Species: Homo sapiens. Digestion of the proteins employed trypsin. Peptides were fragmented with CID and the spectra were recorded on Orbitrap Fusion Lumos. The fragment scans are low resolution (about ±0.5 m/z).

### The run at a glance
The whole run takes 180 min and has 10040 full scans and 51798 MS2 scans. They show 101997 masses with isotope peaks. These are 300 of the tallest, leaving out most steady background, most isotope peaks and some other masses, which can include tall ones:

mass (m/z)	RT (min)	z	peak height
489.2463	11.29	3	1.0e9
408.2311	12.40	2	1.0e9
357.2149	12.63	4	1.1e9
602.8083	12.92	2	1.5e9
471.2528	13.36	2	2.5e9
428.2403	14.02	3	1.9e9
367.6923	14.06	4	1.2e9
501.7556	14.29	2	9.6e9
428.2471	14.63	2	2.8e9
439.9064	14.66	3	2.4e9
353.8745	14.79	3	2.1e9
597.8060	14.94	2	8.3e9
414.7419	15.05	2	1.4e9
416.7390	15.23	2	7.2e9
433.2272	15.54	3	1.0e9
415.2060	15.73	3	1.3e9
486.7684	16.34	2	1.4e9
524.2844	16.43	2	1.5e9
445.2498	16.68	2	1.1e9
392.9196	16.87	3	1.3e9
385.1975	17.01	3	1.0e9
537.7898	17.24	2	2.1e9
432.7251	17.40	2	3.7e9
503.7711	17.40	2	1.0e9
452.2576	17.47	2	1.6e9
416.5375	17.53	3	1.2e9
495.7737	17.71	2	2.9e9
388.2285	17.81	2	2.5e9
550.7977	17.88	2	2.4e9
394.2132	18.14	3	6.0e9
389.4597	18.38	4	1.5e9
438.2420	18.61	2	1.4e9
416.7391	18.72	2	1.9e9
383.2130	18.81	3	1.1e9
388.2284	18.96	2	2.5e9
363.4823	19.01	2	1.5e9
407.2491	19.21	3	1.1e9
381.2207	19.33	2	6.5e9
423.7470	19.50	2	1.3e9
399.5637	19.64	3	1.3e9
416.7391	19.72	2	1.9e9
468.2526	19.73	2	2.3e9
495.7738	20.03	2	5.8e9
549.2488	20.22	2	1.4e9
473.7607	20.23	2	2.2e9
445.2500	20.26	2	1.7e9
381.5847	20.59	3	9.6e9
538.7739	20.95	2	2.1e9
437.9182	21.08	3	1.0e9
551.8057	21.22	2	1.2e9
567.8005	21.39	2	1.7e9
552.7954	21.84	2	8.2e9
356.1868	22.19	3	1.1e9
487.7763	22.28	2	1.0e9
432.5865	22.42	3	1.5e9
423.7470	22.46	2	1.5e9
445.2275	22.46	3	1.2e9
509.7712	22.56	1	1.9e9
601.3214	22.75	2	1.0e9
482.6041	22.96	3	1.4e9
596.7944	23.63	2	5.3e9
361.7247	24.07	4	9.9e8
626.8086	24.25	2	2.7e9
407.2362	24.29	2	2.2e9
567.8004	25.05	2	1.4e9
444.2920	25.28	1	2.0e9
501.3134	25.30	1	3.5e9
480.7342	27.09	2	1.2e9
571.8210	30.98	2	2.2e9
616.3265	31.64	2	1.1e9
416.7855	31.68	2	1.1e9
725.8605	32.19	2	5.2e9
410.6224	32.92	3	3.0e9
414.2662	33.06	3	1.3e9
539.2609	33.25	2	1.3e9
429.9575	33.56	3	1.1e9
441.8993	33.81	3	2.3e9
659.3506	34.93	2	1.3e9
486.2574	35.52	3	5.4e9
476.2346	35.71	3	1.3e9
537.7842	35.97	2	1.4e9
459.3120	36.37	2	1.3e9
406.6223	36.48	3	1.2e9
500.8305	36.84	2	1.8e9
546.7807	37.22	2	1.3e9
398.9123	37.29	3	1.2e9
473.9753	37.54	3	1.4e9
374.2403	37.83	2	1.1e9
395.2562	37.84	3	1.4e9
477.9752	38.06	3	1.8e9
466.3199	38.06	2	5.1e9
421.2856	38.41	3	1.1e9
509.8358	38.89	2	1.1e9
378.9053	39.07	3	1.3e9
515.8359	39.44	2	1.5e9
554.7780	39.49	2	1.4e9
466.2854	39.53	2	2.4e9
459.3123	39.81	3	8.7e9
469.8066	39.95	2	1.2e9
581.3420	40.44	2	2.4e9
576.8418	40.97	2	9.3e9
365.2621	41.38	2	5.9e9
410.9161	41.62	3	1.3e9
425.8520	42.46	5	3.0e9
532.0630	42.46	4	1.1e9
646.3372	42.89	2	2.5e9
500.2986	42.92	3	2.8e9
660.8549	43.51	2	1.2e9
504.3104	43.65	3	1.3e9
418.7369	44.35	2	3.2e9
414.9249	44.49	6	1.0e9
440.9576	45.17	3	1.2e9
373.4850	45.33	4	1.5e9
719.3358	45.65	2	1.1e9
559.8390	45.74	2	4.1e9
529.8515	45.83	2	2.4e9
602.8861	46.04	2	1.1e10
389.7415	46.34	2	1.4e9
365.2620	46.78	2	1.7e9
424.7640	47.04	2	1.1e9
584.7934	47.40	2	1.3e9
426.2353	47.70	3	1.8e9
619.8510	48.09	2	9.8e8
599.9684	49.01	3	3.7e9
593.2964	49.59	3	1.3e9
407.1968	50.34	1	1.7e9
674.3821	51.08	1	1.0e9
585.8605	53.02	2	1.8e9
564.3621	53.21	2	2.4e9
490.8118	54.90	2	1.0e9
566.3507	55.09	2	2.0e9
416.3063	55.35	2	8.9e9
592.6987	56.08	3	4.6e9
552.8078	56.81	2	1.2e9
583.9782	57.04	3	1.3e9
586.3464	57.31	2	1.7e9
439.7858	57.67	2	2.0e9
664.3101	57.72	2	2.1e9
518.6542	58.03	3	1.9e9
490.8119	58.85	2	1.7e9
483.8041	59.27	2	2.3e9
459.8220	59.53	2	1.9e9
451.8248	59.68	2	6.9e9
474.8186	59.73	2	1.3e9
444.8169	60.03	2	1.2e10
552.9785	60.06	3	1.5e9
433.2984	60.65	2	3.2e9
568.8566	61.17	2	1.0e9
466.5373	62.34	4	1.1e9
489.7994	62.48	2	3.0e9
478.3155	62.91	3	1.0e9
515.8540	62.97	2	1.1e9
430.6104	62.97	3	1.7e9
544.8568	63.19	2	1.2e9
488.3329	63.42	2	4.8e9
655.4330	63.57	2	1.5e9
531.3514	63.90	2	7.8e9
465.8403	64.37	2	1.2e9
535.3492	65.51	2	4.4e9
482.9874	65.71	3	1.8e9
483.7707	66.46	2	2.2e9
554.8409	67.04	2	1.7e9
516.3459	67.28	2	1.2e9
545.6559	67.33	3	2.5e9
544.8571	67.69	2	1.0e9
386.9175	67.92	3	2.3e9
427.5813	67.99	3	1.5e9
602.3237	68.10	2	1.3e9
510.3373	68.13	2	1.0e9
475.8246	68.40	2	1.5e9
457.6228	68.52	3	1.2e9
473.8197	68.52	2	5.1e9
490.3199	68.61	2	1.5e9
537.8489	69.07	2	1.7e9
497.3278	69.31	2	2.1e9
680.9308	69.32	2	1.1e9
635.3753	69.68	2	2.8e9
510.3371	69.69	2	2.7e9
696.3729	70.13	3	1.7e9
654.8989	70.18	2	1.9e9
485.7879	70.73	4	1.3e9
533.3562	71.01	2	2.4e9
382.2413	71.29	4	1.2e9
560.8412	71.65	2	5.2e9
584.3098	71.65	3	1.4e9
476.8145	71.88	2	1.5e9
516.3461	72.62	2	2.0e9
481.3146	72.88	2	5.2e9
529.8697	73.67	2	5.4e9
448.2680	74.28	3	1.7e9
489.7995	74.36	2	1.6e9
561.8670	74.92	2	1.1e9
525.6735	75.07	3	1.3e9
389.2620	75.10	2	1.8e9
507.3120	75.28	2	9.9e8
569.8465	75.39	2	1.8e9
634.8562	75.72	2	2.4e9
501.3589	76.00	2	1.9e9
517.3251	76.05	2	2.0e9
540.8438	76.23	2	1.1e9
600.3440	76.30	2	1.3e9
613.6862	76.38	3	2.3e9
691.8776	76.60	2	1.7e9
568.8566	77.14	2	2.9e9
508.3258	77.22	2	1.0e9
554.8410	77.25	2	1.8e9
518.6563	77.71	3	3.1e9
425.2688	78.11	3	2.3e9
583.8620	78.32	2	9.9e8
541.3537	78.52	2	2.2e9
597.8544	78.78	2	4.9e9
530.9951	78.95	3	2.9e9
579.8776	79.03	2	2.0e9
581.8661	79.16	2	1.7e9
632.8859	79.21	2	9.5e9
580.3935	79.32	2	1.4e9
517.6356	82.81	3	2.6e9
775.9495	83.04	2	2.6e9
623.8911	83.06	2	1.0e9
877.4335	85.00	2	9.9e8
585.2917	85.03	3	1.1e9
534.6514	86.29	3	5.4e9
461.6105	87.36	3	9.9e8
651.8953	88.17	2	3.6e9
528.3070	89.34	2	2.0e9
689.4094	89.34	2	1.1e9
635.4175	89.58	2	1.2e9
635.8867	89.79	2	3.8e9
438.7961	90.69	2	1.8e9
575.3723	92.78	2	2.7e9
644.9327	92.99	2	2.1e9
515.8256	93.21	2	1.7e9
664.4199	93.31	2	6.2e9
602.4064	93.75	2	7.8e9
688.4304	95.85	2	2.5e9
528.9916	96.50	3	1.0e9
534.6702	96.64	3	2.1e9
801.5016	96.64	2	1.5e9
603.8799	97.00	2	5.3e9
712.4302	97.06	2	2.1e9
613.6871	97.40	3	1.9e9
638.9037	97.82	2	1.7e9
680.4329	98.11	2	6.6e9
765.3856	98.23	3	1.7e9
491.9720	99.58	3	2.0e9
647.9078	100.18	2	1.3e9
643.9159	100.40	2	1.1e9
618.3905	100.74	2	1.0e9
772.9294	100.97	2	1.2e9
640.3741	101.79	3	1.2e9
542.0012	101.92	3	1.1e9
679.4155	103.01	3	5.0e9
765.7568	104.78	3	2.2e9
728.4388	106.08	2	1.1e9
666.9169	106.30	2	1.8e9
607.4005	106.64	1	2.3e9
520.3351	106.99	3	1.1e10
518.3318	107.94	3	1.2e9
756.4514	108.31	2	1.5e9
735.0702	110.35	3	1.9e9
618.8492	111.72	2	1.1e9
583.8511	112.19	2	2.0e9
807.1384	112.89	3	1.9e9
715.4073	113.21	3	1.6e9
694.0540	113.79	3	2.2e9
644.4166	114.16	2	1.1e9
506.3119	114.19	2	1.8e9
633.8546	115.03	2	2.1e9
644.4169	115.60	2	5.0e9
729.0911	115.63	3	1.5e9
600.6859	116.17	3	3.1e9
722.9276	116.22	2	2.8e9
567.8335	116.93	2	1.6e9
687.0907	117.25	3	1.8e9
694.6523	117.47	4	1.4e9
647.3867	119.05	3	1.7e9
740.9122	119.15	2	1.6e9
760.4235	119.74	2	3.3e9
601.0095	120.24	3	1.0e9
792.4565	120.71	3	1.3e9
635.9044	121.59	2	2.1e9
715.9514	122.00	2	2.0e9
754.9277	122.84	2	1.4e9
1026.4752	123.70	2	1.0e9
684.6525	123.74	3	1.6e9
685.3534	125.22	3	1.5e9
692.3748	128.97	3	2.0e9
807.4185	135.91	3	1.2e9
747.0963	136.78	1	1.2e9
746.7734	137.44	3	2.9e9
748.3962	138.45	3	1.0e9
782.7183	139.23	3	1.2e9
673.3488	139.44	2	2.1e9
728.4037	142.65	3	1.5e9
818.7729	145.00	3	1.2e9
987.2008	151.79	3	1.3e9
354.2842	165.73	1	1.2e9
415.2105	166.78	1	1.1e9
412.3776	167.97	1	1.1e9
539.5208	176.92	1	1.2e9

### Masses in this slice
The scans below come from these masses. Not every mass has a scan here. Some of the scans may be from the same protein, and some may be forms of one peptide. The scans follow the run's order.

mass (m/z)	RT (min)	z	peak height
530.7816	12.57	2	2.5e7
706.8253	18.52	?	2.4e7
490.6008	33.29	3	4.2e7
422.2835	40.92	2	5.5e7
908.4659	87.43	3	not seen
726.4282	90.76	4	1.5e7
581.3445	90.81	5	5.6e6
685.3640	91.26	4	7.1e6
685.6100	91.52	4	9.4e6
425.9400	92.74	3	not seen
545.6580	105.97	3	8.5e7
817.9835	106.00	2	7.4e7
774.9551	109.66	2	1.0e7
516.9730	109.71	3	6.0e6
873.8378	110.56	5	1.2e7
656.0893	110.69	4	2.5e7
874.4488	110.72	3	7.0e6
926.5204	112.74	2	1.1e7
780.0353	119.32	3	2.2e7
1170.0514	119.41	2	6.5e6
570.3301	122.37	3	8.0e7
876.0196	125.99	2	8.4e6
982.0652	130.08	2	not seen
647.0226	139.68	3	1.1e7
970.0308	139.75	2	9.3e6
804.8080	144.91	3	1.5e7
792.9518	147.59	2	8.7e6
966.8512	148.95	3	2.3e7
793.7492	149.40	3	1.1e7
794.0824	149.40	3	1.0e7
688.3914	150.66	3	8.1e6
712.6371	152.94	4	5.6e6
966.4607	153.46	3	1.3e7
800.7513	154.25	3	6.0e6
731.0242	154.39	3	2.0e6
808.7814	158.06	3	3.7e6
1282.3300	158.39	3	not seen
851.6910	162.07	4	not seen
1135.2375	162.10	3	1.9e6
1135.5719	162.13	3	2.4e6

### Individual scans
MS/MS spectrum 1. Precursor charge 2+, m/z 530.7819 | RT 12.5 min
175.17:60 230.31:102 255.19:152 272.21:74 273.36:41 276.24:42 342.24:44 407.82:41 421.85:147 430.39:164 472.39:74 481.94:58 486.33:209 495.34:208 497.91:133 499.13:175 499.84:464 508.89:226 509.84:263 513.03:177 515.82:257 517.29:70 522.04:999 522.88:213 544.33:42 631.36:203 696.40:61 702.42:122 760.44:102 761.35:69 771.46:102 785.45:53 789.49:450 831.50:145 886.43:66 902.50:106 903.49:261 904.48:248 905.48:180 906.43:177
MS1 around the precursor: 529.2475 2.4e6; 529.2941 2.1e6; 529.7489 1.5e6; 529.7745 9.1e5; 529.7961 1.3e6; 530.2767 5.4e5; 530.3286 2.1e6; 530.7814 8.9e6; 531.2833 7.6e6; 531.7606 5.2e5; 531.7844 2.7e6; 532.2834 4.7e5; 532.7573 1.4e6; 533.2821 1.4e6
Putative peptide: [TMT6plex]-AENGTSPR
Probability: 99%
Annotation:
175.17,y1
255.19,y2-17
272.21,y2
342.24,y3-17
430.39,b2
517.29,y5
522.04,precursor-18(2+)
544.33,b3
631.36,y6
702.42,b5
760.44,y7
771.46,b6-18
789.49,b6
886.43,b7

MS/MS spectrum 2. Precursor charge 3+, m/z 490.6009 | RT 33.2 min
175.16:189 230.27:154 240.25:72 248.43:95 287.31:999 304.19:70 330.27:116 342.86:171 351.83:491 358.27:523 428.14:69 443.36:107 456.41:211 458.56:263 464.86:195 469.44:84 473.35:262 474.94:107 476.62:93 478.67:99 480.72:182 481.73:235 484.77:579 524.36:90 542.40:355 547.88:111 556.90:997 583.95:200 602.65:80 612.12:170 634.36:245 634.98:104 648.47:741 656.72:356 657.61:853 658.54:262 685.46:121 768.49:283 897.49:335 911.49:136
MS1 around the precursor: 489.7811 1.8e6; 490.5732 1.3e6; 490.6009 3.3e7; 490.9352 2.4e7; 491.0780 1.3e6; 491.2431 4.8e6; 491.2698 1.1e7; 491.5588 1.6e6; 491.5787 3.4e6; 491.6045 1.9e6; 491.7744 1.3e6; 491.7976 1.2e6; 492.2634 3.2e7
Putative peptide: [TMT6plex]-QPSPEEIRER
Probability: 99%
Annotation:
175.16,y1
287.31,y4(2+)
304.19,y2
330.27,a1
342.86,y5-18(2+)
351.83,y5(2+)
358.27,b1
443.36,y3-17
464.86,y7(2+)
484.77,precursor-18(3+)
524.36,b3-18
542.40,b3
547.88,y9-18(2+)
556.90,y9(2+)
583.95,b8(2+)
648.47,b9(2+)
768.49,b5
897.49,b6
911.49,y7-17

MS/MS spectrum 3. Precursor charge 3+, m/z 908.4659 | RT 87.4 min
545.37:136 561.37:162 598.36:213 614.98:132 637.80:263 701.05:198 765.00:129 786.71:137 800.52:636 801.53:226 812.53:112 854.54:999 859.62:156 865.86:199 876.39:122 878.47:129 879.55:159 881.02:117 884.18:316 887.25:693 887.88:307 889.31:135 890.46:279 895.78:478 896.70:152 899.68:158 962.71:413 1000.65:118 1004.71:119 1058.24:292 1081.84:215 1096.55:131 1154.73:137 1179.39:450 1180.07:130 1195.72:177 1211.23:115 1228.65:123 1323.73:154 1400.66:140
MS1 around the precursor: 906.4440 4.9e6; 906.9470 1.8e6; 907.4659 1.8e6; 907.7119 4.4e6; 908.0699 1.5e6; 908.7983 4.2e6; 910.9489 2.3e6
Putative peptide: [TMT6plex]-QNSQLPAQVQN[Deamidated]GPSQEELEIQR
Probability: 75%
Annotation:
545.37,y4
614.98,y10(2+)
701.05,y12(2+)
765.00,y13(2+)
800.52,b5
801.53,b5 iso1
878.47,y15(2+)
879.55,b6-18
895.78,b15-18(2+)
962.71,y17(2+)
1096.55,b8
1154.73,b19(2+)
1195.72,b9
1211.23,b20(2+)
1228.65,y10
1323.73,b10
1400.66,y12

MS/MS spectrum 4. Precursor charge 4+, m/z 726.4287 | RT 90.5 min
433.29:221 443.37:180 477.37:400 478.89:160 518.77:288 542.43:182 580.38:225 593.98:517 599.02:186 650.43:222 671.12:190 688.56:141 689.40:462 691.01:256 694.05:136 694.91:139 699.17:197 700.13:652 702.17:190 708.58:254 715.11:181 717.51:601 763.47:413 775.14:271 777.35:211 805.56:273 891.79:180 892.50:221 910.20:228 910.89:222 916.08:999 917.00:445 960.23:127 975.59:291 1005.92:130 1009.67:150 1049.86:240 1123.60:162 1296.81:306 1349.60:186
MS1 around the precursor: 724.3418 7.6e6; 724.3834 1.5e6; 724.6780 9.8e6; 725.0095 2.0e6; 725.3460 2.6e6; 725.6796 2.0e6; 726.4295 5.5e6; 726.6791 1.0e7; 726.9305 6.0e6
Putative peptide: [TMT6plex]-K[TMT6plex]NPSVVIK[TMT6plex]PEAC[Carbamidomethyl]SPQFGK[TMT6plex]
Probability: 99%
Annotation:
433.29,y2
443.37,b4(2+)
542.43,b6(2+)
580.38,y3
593.98,b10(3+)
599.02,b7(2+)
671.12,b12(3+)
700.13,b13(3+)
708.58,y4
775.14,b15(3+)
805.56,y5
892.50,y6
910.89,y12(2+)
960.23,y13(2+)
1005.92,b12(2+)
1009.67,y14(2+)
1049.86,b13(2+)
1123.60,y8
1349.60,y10

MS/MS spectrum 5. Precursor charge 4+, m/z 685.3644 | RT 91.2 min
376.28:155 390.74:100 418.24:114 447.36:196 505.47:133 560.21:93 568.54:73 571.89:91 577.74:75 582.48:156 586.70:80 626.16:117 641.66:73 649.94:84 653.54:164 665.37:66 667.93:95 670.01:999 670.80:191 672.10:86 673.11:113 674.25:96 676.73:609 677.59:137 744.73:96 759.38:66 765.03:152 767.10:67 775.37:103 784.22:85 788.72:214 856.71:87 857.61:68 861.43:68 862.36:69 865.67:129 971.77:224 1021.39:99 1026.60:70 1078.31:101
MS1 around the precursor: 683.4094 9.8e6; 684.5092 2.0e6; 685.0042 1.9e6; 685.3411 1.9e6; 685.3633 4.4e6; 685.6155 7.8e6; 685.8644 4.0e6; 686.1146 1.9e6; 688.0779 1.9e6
Putative peptide: [TMT6plex]-NVIIWGNHSSTQYPDVNHAK[TMT6plex]
Probability: 99%
Annotation:
376.28,y1
447.36,y2
505.47,y7(2+)
571.89,y13(3+)
582.48,b8(2+)
626.16,b9(2+)
744.73,y11(2+)
765.03,b18(3+)
784.22,b12(2+)
788.72,y12(2+) or b19(3+)
865.67,b13(2+)
971.77,b15(2+)
1021.39,b16(2+)
1026.60,b7
1078.31,b17(2+)

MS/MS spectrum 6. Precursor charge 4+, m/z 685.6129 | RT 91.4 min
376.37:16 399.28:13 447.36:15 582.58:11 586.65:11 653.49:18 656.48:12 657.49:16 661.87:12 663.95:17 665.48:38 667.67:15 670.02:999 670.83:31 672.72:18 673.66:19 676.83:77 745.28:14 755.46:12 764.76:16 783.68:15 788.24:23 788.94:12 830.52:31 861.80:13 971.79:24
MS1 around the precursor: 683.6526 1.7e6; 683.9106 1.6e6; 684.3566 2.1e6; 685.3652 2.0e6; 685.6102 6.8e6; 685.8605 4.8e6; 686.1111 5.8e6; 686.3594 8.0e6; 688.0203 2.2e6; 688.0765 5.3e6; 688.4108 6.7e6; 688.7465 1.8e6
Putative peptide: [TMT6plex]-NVIIWGNHSSTQYPDVNHAK[TMT6plex] with an M+1 precursor
Probability: 25%
Could also be: [TMT6plex]-N[Deamidated]VIIWGNHSSTQYPDVNHAK[TMT6plex] (25%); [TMT6plex]-NVIIWGNHSSTQ[Deamidated]YPDVNHAK[TMT6plex] (15%); [TMT6plex]-NVIIWGN[Deamidated]HSSTQYPDVNHAK[TMT6plex] (10%)
Annotation for the first candidate:
788.24,y12(2+)
971.79,b15(2+)

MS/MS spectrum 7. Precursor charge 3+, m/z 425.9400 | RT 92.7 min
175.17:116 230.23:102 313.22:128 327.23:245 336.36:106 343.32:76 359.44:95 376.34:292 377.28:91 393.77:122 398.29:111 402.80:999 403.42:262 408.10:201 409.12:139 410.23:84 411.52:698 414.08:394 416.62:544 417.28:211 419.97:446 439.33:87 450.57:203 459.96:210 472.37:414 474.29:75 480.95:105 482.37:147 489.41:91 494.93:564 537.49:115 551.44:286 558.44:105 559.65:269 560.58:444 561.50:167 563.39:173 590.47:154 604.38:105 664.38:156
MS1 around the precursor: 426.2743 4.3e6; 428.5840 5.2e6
Putative peptide: [TMT6plex]-RLITFQLR
Probability: 95%
Annotation:
175.17,y1
398.29,y3-18
419.97,precursor-18(3+)
482.37,b2-17
494.93,b6(2+)
551.44,b7(2+)
563.39,y4
664.38,y5

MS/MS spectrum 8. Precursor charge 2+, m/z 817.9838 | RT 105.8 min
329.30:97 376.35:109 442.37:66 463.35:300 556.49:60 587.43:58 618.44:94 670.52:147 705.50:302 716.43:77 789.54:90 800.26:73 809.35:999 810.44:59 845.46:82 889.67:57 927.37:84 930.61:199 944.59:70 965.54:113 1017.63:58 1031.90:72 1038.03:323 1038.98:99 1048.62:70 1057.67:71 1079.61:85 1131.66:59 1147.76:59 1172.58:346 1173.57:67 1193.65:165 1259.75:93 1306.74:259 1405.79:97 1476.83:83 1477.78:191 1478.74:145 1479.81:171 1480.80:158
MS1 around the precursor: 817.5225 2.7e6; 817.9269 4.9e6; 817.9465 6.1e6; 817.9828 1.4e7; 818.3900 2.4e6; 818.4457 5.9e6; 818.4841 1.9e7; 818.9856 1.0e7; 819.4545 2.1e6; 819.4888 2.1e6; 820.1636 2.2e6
Putative peptide: [TMT6plex]-VLNNFISNQK[TMT6plex]
Probability: 99%
Annotation:
329.30,b1
376.35,y1
442.37,b2
556.49,b3
618.44,y3
670.52,b4
705.50,y4
789.54,a5
809.35,precursor-18(2+)
930.61,b6
965.54,y6
1017.63,b7
1079.61,y7
1131.66,b8
1193.65,y8
1259.75,b9
1306.74,y9

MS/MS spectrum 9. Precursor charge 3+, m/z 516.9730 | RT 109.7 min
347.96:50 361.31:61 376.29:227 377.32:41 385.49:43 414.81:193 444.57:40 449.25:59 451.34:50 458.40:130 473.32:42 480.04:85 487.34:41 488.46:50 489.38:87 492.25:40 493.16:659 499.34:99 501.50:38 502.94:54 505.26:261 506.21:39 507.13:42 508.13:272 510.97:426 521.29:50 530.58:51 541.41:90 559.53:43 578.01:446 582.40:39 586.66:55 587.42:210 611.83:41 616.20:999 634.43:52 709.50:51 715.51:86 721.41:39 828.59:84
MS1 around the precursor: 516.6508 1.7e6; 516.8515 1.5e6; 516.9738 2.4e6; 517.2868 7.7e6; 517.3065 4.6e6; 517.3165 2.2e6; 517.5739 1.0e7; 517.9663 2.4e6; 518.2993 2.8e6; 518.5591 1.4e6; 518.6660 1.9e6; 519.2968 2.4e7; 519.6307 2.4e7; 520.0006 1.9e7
Putative peptide: [TMT6plex]-QLMLLSEEK[TMT6plex]
Probability: 99%
Annotation:
361.31,y4(2+)
376.29,y1
377.32,y1 iso1
414.81,b5(2+)
458.40,b6(2+)
487.34,y2-18
505.26,y2
506.21,y2 iso1
510.97,precursor-18(3+)
587.42,b8(2+) or y8-18(2+)
634.43,y3
715.51,b4
721.41,y4
828.59,b5

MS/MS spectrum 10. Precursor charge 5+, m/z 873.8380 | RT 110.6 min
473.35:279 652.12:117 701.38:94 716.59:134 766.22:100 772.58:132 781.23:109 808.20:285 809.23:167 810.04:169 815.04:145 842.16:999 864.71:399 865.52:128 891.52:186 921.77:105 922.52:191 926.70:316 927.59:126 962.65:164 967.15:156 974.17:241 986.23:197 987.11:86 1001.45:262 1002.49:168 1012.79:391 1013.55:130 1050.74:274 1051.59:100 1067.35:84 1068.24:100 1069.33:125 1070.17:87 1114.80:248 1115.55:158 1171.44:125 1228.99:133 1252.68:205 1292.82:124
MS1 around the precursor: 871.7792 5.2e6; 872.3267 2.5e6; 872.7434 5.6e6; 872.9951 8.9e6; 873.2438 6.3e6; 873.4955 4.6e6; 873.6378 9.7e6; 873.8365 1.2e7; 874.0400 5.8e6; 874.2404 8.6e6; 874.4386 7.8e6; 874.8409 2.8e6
Putative peptide: [TMT6plex]-ATEEPEDVRSEAALDQEQITAAYSVEHNQLEAHPK[TMT6plex] with an M+1 precursor
Probability: 85%
Could also be: [TMT6plex]-ATEEPEDVRSEAALDQEQITAAYSVEHN[Deamidated]QLEAHPK[TMT6plex] (10%)
Annotation for the first candidate:
473.35,y2
652.12,y9(2+)
716.59,y10(2+)
772.58,b12(2+)
808.20,b13(2+)
864.71,b14(2+)
926.70,y14(2+)
986.23,b16(2+)
1001.45,b7
1002.49,b7 iso1
1012.79,y16(2+)
1050.74,b17(2+)
1067.35,b27(3+)
1069.33,y17(2+)
1114.80,b18(2+)
1171.44,b19(2+)
1292.82,b22(2+)

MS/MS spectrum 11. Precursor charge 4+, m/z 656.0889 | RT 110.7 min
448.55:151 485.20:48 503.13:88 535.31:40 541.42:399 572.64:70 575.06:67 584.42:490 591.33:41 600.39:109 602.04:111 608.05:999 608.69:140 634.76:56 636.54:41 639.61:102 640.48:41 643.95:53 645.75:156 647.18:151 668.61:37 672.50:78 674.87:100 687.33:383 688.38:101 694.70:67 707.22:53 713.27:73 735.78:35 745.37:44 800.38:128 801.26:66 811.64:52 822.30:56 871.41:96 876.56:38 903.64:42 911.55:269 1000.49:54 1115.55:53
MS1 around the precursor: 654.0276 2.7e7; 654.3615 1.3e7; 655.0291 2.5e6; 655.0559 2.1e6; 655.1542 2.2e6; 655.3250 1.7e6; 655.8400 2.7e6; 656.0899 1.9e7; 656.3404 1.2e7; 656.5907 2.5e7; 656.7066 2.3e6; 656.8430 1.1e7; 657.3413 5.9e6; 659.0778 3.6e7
Putative peptide: [TMT6plex]-K[TMT6plex]AFTHTAQYDEAISDYFR
Probability: 99%
Annotation:
485.20,y3
503.13,b9(3+)
541.42,b10(3+)
584.42,b11(3+)
600.39,y4
608.05,b12(3+)
608.69,b7(2+)
639.61,y10(2+)
645.75,b13(3+)
672.50,b8(2+)
674.87,b14(3+)
687.33,y5
688.38,y5 iso1
800.38,y6
801.26,y6 iso1
811.64,b10(2+)
871.41,y7
911.55,b12(2+)
1000.49,y8
1115.55,y9

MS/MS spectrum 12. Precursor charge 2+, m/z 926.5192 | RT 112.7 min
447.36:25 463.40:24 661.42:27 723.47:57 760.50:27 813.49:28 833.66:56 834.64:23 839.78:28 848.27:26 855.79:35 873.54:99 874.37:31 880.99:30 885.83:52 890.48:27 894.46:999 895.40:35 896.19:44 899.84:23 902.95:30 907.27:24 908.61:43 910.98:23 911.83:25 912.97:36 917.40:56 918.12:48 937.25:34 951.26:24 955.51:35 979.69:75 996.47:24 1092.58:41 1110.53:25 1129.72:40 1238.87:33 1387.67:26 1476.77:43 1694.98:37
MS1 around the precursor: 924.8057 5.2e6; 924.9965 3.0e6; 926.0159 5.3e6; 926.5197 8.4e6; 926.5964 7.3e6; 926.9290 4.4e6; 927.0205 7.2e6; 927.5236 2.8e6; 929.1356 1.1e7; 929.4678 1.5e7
Putative peptide: [TMT6plex]-AFC[Carbamidomethyl]DQQLLTVAK[TMT6plex]
Probability: 90%
Annotation:
447.36,y2
723.47,b4
760.50,y5
873.54,y6
874.37,y6 iso1
1092.58,b7
1129.72,y8
1476.77,b11

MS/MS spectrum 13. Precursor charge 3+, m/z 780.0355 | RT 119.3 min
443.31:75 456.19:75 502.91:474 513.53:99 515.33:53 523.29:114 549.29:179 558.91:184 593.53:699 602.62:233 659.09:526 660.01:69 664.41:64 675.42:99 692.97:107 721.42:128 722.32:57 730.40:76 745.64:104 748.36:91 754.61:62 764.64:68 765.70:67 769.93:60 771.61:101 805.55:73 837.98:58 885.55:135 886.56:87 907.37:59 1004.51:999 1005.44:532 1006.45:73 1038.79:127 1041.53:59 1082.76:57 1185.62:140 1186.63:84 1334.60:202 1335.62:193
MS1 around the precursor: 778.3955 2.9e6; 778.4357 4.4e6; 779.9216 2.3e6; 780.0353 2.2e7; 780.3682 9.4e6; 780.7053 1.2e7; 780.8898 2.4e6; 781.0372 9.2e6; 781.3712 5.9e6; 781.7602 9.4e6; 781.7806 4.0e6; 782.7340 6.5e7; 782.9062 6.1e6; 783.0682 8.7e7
Putative peptide: [TMT6plex]-SVVC[Carbamidomethyl]PIC[Carbamidomethyl]ASMPWGDPNYR
Probability: 90%
Annotation:
443.31,b6(2+)
502.91,y8(2+)
515.33,b3
523.29,b7(2+)
549.29,y4
558.91,b8(2+)
593.53,b9-18(2+)
602.62,b9(2+)
659.09,b10-18(2+)
664.41,y5
675.42,b4
721.42,y6
722.32,y6 iso1
837.98,b13(2+)
885.55,b6
886.56,b6 iso1
907.37,y7
1004.51,y8
1005.44,y8 iso1
1082.76,b17(2+)
1185.62,b9-18
1186.63,b9-18 iso1
1334.60,b10
1335.62,b10 iso1

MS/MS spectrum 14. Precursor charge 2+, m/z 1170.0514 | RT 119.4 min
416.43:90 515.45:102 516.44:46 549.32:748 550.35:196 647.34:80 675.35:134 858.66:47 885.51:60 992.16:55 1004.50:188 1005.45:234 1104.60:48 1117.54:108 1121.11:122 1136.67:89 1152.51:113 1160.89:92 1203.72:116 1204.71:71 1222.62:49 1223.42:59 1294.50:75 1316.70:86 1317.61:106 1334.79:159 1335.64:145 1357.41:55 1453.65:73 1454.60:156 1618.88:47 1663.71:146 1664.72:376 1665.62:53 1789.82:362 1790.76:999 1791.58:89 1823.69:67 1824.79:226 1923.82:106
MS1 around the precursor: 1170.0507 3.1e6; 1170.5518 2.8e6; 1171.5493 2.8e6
Putative peptide: [TMT6plex]-SVVC[Carbamidomethyl]PIC[Carbamidomethyl]ASMPWGDPNYR with an M+1 precursor
Probability: 90%
Could also be: [TMT6plex]-SVVC[Carbamidomethyl]PIC[Carbamidomethyl]ASMPWGDPN[Deamidated]YR (5%)
Annotation for the first candidate:
416.43,b2
515.45,b3
516.44,b3 iso1
549.32,y4
550.35,y4 iso1
675.35,b4
885.51,b6
1004.50,y8
1117.54,y9-18
1160.89,precursor-18(2+)
1203.72,b9
1204.71,b9 iso1
1222.62,y10
1316.70,b10-18
1334.79,b10
1335.64,b10 iso1
1453.65,y12
1663.71,y14
1789.82,b14
1823.69,y15

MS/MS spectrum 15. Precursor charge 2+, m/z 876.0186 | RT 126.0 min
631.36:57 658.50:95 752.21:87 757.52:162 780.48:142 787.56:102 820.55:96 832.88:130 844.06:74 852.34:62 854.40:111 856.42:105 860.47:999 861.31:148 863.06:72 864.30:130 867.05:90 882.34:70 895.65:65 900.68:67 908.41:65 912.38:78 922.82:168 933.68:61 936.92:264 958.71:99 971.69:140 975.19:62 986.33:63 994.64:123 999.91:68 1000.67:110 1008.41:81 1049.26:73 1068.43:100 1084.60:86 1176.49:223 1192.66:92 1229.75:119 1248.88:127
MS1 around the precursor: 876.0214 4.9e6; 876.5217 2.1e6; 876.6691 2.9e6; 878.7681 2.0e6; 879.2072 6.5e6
Putative peptide: [TMT6plex]-SLEVVVDLYQK[TMT6plex]
Probability: 99%
Annotation:
658.50,b4
757.52,b5
780.48,y4
856.42,b6
867.05,precursor-18(2+)
895.65,y5
971.69,b7
994.64,y6
1084.60,b8
1192.66,y8
1229.75,b9-18

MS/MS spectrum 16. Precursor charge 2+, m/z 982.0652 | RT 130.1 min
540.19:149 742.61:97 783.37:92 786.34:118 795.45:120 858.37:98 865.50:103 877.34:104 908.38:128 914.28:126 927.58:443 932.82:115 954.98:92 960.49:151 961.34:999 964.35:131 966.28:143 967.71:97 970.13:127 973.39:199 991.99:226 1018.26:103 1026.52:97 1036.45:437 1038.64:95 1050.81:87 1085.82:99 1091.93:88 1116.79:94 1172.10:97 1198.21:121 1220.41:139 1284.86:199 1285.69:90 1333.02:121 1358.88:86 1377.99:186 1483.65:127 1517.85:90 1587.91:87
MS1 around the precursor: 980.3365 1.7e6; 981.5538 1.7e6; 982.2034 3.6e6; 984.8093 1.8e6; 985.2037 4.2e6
Putative peptide: [TMT6plex]-TDYWLQPEIIVK[TMT6plex]
Probability: 90%
Annotation:
795.45,b4
908.38,b5
927.58,y6
1036.45,b6
1038.64,y7-17
1517.85,y10
1587.91,b11

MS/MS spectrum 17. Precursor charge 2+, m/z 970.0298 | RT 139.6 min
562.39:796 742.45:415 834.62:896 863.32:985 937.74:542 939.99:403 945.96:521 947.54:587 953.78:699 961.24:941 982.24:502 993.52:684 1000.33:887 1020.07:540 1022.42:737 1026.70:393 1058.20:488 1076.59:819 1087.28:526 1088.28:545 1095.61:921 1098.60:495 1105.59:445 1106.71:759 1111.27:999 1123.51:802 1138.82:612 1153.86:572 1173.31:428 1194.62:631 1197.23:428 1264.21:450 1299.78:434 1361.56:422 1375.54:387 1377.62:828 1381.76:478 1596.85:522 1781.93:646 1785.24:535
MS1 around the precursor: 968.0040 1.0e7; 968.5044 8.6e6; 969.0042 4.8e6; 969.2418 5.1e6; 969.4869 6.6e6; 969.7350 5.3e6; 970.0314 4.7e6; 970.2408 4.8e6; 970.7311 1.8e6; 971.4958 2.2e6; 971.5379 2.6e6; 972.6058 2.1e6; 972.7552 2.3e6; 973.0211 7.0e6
Putative peptide: [TMT6plex]-ITNYLLEWDEGK[TMT6plex]
Probability: 99%
Annotation:
562.39,y3
834.62,b5
863.32,y5
947.54,b6
961.24,precursor-18(2+)
1076.59,b7
1105.59,y7
1377.62,b9
1381.76,y9
1596.85,y11

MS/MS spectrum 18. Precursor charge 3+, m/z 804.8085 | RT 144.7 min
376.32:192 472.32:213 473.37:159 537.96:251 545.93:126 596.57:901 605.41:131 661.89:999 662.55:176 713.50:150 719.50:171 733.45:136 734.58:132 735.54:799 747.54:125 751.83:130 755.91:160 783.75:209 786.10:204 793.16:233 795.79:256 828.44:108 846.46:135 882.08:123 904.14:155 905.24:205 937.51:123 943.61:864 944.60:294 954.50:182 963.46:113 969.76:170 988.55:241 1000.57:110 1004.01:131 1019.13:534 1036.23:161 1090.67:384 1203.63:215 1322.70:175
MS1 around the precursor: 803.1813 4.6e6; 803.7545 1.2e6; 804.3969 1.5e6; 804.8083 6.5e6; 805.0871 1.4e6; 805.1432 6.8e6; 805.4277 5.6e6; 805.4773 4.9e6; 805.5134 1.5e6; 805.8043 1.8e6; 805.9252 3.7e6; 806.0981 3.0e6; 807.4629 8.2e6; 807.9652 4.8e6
Putative peptide: [TMT6plex]-SHILELTSVIFPIEEVK[TMT6plex]
Probability: 99%
Annotation:
376.32,y1
472.32,y6(2+)
545.93,y7(2+)
596.57,b9-18(2+)
605.41,b9(2+)
661.89,b10(2+)
733.45,y4
735.54,b11(2+)
828.44,y5-18
846.46,y5
905.24,b14(2+)
943.61,y6
944.60,y6 iso1
969.76,b15(2+)
1019.13,b16(2+)
1090.67,y7
1203.63,y8
1322.70,b10

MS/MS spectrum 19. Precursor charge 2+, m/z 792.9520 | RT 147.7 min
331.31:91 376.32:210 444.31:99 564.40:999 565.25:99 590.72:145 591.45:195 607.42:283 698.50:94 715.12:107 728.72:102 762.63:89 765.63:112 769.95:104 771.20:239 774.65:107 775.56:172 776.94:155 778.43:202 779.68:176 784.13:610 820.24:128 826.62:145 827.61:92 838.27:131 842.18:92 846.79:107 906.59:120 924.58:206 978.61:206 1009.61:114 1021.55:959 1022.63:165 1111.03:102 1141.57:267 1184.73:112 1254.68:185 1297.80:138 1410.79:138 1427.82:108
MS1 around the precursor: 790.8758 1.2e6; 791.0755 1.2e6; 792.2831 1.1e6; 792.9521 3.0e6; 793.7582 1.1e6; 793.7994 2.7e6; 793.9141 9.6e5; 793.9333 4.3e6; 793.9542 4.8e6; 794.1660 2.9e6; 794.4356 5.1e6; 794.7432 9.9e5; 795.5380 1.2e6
Putative peptide: [TMT6plex]-TIYWIDYIIR
Probability: 99%
Annotation:
331.31,b1
444.31,b2
564.40,y4
565.25,y4 iso1
607.42,b3
775.56,b4-18 or y6-17
784.13,precursor-18(2+)
906.59,b5
978.61,y7
1021.55,b6
1022.63,b6 iso1
1141.57,y8
1184.73,b7
1254.68,y9
1297.80,b8
1410.79,b9

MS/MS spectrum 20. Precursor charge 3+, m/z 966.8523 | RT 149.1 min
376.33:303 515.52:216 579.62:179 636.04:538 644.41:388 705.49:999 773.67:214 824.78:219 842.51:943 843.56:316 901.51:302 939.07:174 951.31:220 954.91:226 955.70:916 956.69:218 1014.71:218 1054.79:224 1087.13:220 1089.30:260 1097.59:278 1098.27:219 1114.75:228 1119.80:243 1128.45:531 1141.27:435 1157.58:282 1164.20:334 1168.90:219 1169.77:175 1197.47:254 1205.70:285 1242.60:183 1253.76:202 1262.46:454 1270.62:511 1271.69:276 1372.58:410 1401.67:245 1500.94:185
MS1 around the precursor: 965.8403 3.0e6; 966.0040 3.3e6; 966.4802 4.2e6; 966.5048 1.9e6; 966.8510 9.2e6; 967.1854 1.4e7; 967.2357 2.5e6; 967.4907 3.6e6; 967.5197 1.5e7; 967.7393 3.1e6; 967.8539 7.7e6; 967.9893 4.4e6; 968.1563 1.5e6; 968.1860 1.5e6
Putative peptide: [TMT6plex]-WLDEQQQIMESLNVLHSELK[TMT6plex]
Probability: 99%
Annotation:
376.33,y1
515.52,b6(2+)
636.04,b8(2+)
644.41,b3
705.49,y4
842.51,y5
843.56,y5 iso1
901.51,b5
955.70,y6
956.69,y6 iso1
1054.79,y7
1097.59,b16(2+)
1128.45,y17(2+)
1141.27,b17(2+)
1157.58,b7
1168.90,y8
1169.77,y8 iso1
1205.70,b18(2+)
1262.46,b19(2+)
1270.62,b8
1271.69,b8 iso1
1401.67,b9

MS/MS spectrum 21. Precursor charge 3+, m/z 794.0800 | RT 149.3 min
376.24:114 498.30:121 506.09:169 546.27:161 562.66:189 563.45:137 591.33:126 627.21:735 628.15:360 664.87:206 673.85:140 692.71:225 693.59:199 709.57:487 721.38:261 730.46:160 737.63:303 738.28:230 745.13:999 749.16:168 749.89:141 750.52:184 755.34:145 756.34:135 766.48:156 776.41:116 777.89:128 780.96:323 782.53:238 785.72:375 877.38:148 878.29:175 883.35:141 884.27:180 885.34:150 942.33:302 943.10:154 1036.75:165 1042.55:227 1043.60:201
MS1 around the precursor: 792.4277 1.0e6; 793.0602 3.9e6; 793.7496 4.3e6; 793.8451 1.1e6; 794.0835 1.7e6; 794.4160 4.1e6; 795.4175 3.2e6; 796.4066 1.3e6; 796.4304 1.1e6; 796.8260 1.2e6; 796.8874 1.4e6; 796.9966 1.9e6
Putative peptide: [TMT6plex]-QQLALN[Deamidated]LLEMIQQEC[Carbamidomethyl]YR
Probability: 25%
Could also be: [TMT6plex]-QQLALNLLEMIQQEC[Carbamidomethyl]YR with an M+1 precursor (20%); [TMT6plex]-Q[Deamidated]QLALNLLEMIQQEC[Carbamidomethyl]YR (10%); [TMT6plex]-QQ[Deamidated]LALNLLEMIQQEC[Carbamidomethyl]YR (5%)
Annotation for the first candidate:
498.30,y3
627.21,y4
628.15,y4 iso1
738.28,y5-17
749.89,b11(2+)
755.34,y5
766.48,b5-17
877.38,b13(2+)
883.35,y6
942.33,b14(2+)

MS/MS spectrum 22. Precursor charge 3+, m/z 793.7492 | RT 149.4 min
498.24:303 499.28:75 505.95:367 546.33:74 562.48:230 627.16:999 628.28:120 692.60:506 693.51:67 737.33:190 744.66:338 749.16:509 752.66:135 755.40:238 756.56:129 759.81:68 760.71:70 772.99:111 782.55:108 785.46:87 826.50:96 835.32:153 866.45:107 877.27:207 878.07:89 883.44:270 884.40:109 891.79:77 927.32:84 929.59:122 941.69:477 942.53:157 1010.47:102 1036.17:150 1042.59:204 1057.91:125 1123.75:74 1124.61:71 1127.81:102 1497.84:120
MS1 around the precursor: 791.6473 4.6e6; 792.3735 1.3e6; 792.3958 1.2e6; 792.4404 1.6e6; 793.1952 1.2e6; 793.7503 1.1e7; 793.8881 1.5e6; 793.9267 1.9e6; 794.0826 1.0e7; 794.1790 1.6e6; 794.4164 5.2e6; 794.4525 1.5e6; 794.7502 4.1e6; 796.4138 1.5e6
Putative peptide: [TMT6plex]-QQLALNLLEMIQQEC[Carbamidomethyl]YR
Probability: 90%
Annotation:
498.24,y3
499.28,y3 iso1
505.95,b7(2+)
562.48,b8(2+)
627.16,y4 or b9(2+)
692.60,b10(2+)
737.33,y5-18
749.16,b11(2+)
755.40,y5
756.56,y5 iso1
866.45,y6-17
877.27,b13(2+)
883.44,y6
884.40,y6 iso1
941.69,b14(2+)
1010.47,b7
1123.75,b8

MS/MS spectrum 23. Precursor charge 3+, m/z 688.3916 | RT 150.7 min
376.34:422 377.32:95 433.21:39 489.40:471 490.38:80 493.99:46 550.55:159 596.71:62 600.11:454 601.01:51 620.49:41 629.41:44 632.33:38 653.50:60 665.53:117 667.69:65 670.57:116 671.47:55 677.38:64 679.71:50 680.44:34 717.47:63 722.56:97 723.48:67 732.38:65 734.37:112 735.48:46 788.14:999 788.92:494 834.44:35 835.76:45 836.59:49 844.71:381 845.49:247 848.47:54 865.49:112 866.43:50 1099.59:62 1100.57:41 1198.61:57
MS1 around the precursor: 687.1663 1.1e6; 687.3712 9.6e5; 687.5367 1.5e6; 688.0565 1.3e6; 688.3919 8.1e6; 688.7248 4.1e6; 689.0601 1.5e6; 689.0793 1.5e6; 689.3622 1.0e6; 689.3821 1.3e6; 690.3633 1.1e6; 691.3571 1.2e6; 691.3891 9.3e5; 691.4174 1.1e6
Putative peptide: [TMT6plex]-LDVLSNDLVMNMLK[TMT6plex]
Probability: 99%
Annotation:
376.34,y1
377.32,y1 iso1
433.21,y5(2+)
489.40,y2
490.38,y2 iso1
493.99,b7(2+)
550.55,b8(2+)
600.11,b9(2+)
620.49,y3
665.53,b10(2+)
670.57,b4
671.47,b4 iso1
717.47,y4-17
722.56,b11(2+)
734.37,y4
735.48,y4 iso1
788.14,b12(2+)
844.71,b13(2+)
848.47,y5-17
865.49,y5
866.43,y5 iso1
1099.59,b8
1100.57,b8 iso1
1198.61,b9

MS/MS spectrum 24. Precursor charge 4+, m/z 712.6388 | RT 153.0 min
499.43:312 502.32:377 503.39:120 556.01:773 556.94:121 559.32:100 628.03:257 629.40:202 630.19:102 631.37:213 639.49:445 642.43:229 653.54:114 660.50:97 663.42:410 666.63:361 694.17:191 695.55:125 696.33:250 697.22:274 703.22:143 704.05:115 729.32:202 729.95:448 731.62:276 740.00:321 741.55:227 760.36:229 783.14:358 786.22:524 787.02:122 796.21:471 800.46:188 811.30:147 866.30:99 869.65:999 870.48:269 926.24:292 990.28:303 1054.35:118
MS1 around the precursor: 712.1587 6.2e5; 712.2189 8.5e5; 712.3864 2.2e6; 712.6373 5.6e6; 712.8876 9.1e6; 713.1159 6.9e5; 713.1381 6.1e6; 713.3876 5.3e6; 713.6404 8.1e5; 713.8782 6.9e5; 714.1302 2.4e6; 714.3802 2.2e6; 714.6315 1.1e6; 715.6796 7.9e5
Putative peptide: [TMT6plex]-DIALVQQLFEALC[Carbamidomethyl]K[TMT6plex]EEPETR
Probability: 99%
Annotation:
502.32,y4
503.39,y4 iso1
559.32,y7(2+)
631.37,y5
639.49,y8(2+)
642.43,b4
694.17,b10(2+)
731.62,y10(2+)
741.55,b5
760.36,y6
786.22,b12(2+)
796.21,y11(2+)
866.30,b13(2+)
869.65,y12(2+) or b6
926.24,y13(2+)
990.28,y14(2+)
1054.35,y15(2+)

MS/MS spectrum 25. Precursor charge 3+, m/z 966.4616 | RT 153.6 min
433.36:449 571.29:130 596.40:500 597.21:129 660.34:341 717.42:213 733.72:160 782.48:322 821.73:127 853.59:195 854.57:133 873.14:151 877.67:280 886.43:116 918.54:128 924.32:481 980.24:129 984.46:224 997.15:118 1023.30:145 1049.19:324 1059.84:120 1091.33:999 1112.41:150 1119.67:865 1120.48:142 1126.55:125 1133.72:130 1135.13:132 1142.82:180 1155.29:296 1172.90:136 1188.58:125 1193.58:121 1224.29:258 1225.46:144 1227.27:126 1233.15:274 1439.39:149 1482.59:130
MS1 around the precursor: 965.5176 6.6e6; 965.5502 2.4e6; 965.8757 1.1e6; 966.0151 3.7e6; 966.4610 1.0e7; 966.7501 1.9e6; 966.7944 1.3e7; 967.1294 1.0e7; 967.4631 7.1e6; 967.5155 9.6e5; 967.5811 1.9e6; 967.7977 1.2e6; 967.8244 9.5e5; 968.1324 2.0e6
Putative peptide: [Acetyl]-SWESGAGPGLGSQGMDLVWSAWYGK[TMT6plex]
Probability: 99%
Annotation:
433.36,y2
571.29,b5-18
596.40,y3
597.21,y3 iso1
660.34,b6
717.42,b7
782.48,y4
821.73,y12(2+)
853.59,y5
854.57,y5 iso1
877.67,b18-18(2+)
886.43,b18(2+)
984.46,b10
1023.30,b20(2+)
1091.33,y18(2+)
1119.67,y19(2+)
1126.55,y7
1142.82,b22-18(2+)
1155.29,y20(2+)
1224.29,b23-18(2+)
1227.27,y22(2+)
1233.15,b23(2+)

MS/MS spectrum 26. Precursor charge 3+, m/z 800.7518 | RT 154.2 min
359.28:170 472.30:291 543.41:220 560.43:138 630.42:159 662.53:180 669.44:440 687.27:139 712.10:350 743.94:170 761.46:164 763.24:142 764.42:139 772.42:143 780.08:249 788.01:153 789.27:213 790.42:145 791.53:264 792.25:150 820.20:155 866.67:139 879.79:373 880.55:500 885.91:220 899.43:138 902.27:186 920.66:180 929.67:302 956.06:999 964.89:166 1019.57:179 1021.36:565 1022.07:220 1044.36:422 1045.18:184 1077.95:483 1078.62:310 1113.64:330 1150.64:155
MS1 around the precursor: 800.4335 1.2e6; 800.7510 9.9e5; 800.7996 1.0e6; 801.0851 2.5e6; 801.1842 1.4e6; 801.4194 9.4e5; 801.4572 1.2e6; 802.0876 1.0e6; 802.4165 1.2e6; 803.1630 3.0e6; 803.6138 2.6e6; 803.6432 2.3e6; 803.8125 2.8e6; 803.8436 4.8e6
Putative peptide: [TMT6plex]-GN[Deamidated]GPLPLGGSGLMEEMSALLAR
Probability: 80%
Annotation:
359.28,y3
472.30,y4
543.41,y5
560.43,b11-18(2+)
630.42,y6
669.44,b5
761.46,y7
866.67,y17(2+)
885.91,b16(2+)
920.66,b17-18(2+)
929.67,b17(2+)
956.06,b18-18(2+)
964.89,b18(2+)
1019.57,y9
1021.36,b19(2+)
1077.95,b20(2+)
1113.64,b21(2+)
1150.64,y10

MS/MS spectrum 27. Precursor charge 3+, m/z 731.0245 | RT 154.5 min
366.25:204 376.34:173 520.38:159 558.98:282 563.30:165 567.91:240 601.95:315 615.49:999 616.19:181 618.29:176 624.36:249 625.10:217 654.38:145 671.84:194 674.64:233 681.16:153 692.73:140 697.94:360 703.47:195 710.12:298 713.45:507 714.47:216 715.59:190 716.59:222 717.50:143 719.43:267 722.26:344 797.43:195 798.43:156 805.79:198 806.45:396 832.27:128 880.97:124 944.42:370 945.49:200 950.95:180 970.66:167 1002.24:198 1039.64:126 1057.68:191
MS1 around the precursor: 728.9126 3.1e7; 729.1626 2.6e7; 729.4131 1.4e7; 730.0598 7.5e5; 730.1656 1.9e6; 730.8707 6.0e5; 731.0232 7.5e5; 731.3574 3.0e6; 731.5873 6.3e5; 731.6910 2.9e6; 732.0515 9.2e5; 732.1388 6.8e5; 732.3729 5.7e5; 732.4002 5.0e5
Putative peptide: [TMT6plex]-EMDLSVETLFSFMQER
Probability: 90%
Annotation:
558.98,b8-18(2+)
563.30,y4
567.91,b8(2+)
615.49,b9-18(2+)
624.36,b9(2+)
697.94,b10(2+)
797.43,y6
944.42,y7
945.49,y7 iso1
1057.68,y8

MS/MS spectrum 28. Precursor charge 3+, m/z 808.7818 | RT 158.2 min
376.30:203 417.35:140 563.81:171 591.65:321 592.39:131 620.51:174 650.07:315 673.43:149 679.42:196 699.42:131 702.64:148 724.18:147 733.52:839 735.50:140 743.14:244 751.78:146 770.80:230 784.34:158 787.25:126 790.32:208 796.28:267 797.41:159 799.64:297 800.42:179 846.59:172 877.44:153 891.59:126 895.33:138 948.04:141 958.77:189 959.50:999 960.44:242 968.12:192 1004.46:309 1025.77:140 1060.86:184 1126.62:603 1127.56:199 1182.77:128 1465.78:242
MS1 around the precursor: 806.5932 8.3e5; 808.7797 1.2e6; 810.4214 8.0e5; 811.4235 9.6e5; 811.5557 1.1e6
Putative peptide: [TMT6plex]-NLNQFLPELPADLEAILER
Probability: 90%
Annotation:
417.35,y3
563.81,y10(2+)
620.51,y11(2+)
650.07,b9(2+)
699.42,b4
733.52,y13(2+)
790.32,y14(2+)
846.59,b5
948.04,b15(2+)
958.77,y8
959.50,b6
960.44,b6 iso1
1004.46,b16(2+)
1126.62,y10
1127.56,y10 iso1
1465.78,y13

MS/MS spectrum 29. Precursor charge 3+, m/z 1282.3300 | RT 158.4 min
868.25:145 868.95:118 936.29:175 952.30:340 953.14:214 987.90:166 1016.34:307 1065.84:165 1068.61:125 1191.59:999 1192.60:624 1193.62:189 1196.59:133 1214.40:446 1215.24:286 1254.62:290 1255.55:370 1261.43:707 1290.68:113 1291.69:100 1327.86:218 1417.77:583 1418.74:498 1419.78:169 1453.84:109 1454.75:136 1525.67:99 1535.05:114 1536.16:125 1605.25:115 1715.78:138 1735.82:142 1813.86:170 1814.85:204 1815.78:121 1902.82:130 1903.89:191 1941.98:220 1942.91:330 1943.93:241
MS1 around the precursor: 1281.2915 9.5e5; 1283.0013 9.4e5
Putative peptide: [TMT6plex]-YAVFSTGLWYPAEVGAPAPLAYVPEFN[Deamidated]SLLTDR
Probability: 75%
Could also be: [TMT6plex]-YAVFSTGLWYPAEVGAPAPLAYVPEFNSLLTDR with an M+1 precursor (10%)
Annotation for the first candidate:
952.30,y17(2+)
987.90,y18(2+)
1016.34,y19(2+)
1065.84,y20(2+)
1068.61,b8
1196.59,b21(2+)
1214.40,y23(2+)
1254.62,b9
1417.77,b10
1418.74,b10 iso1
1454.75,y12
1525.67,y13
1735.82,y15
1813.86,b14
1814.85,b14 iso1
1903.89,y17
1941.98,b16

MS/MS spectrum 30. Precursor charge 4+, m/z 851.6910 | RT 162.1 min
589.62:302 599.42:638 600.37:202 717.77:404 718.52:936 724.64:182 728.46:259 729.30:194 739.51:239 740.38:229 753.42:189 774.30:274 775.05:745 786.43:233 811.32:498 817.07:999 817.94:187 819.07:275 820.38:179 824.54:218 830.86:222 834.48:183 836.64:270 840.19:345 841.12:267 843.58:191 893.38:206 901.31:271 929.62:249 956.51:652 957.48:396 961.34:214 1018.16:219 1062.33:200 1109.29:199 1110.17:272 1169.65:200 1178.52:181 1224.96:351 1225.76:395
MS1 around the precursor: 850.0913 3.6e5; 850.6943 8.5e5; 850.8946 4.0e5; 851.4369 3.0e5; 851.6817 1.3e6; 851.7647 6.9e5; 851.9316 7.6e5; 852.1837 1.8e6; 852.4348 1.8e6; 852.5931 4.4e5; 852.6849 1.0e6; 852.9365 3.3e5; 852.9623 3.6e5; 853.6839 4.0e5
Putative peptide: [TMT6plex]-AEELFNMLQEIMQNNSINVVEEPVVER
Probability: 60%
Annotation:
599.42,y5
600.37,y5 iso1
728.46,y6
956.51,y8
957.48,y8 iso1
961.34,b14(2+)
1018.16,b15(2+)
1109.29,b17-18(2+)
1169.65,y10
1224.96,b19(2+)

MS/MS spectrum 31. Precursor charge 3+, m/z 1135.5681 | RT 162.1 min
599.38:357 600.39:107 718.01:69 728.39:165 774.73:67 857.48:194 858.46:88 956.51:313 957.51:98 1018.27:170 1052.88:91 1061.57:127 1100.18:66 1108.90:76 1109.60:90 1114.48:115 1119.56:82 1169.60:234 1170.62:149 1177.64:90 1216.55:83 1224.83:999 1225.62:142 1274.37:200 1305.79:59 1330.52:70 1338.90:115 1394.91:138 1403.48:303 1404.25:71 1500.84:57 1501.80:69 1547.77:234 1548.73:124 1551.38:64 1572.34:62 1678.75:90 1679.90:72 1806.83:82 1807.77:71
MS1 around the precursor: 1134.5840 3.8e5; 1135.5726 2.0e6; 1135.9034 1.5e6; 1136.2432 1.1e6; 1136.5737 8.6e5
Putative peptide: [TMT6plex]-AEELFNMLQEIMQNN[Deamidated]SINVVEEPVVER
Probability: 30%
Could also be: [TMT6plex]-AEELFNMLQEIMQN[Deamidated]NSINVVEEPVVER (15%); [TMT6plex]-AEELFNMLQEIMQNNSIN[Deamidated]VVEEPVVER (15%); [TMT6plex]-AEELFNMLQEIMQ[Deamidated]NNSINVVEEPVVER (15%)
Annotation for the first candidate:
599.38,y5
600.39,y5 iso1
718.01,b10(2+)
728.39,y6
857.48,y7
858.46,y7 iso1
956.51,y8
957.51,y8 iso1
1018.27,b15(2+)
1109.60,b17-18(2+)
1114.48,y19(2+)
1169.60,y10
1170.62,y10 iso1
1177.64,b8
1216.55,b19-18(2+) or b19-17(2+)
1224.83,b19(2+)
1305.79,b9
1394.91,b22-18(2+)
1403.48,b22(2+)
1501.80,b24(2+)
1547.77,b11
1548.73,b11 iso1
1551.38,b25(2+)
1678.75,b12
1679.90,b12 iso1
1806.83,b13
1807.77,b13 iso1

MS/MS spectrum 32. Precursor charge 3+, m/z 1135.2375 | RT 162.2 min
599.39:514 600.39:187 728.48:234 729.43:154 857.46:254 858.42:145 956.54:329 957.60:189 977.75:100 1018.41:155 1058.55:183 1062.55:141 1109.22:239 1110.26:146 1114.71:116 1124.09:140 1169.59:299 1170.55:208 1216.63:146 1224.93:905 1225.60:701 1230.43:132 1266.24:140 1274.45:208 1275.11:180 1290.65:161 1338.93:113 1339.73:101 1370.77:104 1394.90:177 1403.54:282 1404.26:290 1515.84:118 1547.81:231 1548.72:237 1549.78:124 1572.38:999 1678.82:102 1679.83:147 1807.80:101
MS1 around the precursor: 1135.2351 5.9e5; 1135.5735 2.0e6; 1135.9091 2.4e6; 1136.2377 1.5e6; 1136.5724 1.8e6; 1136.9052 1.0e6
Putative peptide: [TMT6plex]-AEELFNMLQEIMQNNSINVVEEPVVER
Probability: 90%
Annotation:
599.39,y5
600.39,y5 iso1
728.48,y6
857.46,y7
858.42,y7 iso1
956.54,y8
957.60,y8 iso1
1018.41,b15(2+)
1109.22,b17-18(2+)
1169.59,y10
1224.93,b19(2+)
1274.45,b20(2+)
1338.93,b21(2+)
1403.54,b22(2+)
1547.81,b11
1548.72,b11 iso1
1678.82,b12

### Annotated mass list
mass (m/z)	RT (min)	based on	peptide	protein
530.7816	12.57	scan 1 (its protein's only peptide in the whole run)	[TMT6plex]-AENGTSPR	TRAM2 (rests on one peptide)
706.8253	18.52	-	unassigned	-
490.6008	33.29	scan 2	[TMT6plex]-QPSPEEIRER	PRRC2C
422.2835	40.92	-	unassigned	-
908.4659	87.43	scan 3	[TMT6plex]-QNSQLPAQVQN[Deamidated]GPSQEELEIQR (uncertain)	ENAH, if the peptide is right
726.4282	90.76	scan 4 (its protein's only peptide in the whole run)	[TMT6plex]-K[TMT6plex]NPSVVIK[TMT6plex]PEAC[Carbamidomethyl]SPQFGK[TMT6plex]	ATRIP (rests on one peptide)
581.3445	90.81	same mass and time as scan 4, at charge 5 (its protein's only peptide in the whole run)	[TMT6plex]-K[TMT6plex]NPSVVIK[TMT6plex]PEAC[Carbamidomethyl]SPQFGK[TMT6plex]	ATRIP (rests on one peptide)
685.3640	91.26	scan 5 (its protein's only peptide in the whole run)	[TMT6plex]-NVIIWGNHSSTQYPDVNHAK[TMT6plex]	MDH1 (rests on one peptide)
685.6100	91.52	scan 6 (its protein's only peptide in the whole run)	[TMT6plex]-NVIIWGNHSSTQYPDVNHAK[TMT6plex] with an M+1 precursor (only a guess)	MDH1, if the peptide is right (rests on one peptide)
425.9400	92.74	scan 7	[TMT6plex]-RLITFQLR	TRIM33
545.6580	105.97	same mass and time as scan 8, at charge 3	[TMT6plex]-VLNNFISNQK[TMT6plex]	MKI67
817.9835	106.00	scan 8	[TMT6plex]-VLNNFISNQK[TMT6plex]	MKI67
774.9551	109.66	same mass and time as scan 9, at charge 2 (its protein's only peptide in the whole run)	[TMT6plex]-QLMLLSEEK[TMT6plex]	HOOK2 (rests on one peptide)
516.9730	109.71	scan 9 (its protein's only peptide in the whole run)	[TMT6plex]-QLMLLSEEK[TMT6plex]	HOOK2 (rests on one peptide)
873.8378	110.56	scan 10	[TMT6plex]-ATEEPEDVRSEAALDQEQITAAYSVEHNQLEAHPK[TMT6plex] with an M+1 precursor	PRRC2C
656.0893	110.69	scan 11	[TMT6plex]-K[TMT6plex]AFTHTAQYDEAISDYFR	ATIC
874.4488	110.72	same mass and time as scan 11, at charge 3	[TMT6plex]-K[TMT6plex]AFTHTAQYDEAISDYFR	ATIC
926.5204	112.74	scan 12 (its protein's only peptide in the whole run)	[TMT6plex]-AFC[Carbamidomethyl]DQQLLTVAK[TMT6plex]	QRSL1 (rests on one peptide)
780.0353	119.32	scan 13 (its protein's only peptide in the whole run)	[TMT6plex]-SVVC[Carbamidomethyl]PIC[Carbamidomethyl]ASMPWGDPNYR	RNF114 (rests on one peptide)
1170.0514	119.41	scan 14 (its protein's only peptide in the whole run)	[TMT6plex]-SVVC[Carbamidomethyl]PIC[Carbamidomethyl]ASMPWGDPNYR with an M+1 precursor	RNF114 (rests on one peptide)
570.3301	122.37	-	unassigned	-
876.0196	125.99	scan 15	[TMT6plex]-SLEVVVDLYQK[TMT6plex]	MON2
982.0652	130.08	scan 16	[TMT6plex]-TDYWLQPEIIVK[TMT6plex]	KIN
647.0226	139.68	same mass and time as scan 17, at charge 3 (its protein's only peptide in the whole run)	[TMT6plex]-ITNYLLEWDEGK[TMT6plex]	FNDC3B (rests on one peptide)
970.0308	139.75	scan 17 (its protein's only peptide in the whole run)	[TMT6plex]-ITNYLLEWDEGK[TMT6plex]	FNDC3B (rests on one peptide)
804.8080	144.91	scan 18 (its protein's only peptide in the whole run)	[TMT6plex]-SHILELTSVIFPIEEVK[TMT6plex]	ATG14 (rests on one peptide)
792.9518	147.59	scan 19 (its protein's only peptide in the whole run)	[TMT6plex]-TIYWIDYIIR	UGT8 (rests on one peptide)
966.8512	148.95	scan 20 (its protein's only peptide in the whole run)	[TMT6plex]-WLDEQQQIMESLNVLHSELK[TMT6plex]	CENPK (rests on one peptide)
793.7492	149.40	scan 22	[TMT6plex]-QQLALNLLEMIQQEC[Carbamidomethyl]YR	FOCAD
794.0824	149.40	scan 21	[TMT6plex]-QQLALN[Deamidated]LLEMIQQEC[Carbamidomethyl]YR (only a guess)	FOCAD, if the peptide is right
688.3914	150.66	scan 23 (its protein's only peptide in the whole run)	[TMT6plex]-LDVLSNDLVMNMLK[TMT6plex]	FBP1 (rests on one peptide)
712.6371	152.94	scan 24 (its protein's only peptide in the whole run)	[TMT6plex]-DIALVQQLFEALC[Carbamidomethyl]K[TMT6plex]EEPETR	ECPAS (rests on one peptide)
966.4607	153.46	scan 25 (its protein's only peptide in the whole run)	[Acetyl]-SWESGAGPGLGSQGMDLVWSAWYGK[TMT6plex]	LAS1L (rests on one peptide)
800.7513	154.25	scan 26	[TMT6plex]-GN[Deamidated]GPLPLGGSGLMEEMSALLAR (uncertain)	ENAH, if the peptide is right
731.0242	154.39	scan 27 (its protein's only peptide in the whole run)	[TMT6plex]-EMDLSVETLFSFMQER	BORCS5 (rests on one peptide)
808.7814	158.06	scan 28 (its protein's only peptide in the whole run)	[TMT6plex]-NLNQFLPELPADLEAILER	CNTRL (rests on one peptide)
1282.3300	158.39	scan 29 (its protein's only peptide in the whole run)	[TMT6plex]-YAVFSTGLWYPAEVGAPAPLAYVPEFN[Deamidated]SLLTDR (uncertain)	UGT8 (rests on one peptide)
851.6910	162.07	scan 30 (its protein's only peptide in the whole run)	[TMT6plex]-AEELFNMLQEIMQNNSINVVEEPVVER (uncertain)	FRS2, if the peptide is right (rests on one peptide)
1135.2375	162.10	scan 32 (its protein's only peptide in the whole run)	[TMT6plex]-AEELFNMLQEIMQNNSINVVEEPVVER	FRS2 (rests on one peptide)
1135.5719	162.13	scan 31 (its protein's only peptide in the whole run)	[TMT6plex]-AEELFNMLQEIMQNN[Deamidated]SINVVEEPVVER (only a guess)	FRS2, if the peptide is right (rests on one peptide)

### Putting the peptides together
- Scans 2 and 10: 2 peptides of Protein PRRC2C (PRRC2C, Q9Y520). These scans cover residues 498-507 and 825-859 of its 2896 residues.
- Scans 19 and 29: 2 peptides of 2-hydroxyacylsphingosine 1-beta-galactosyltransferase (UGT8, Q16880). These scans cover residues 155-187 and 444-453 of its 541 residues.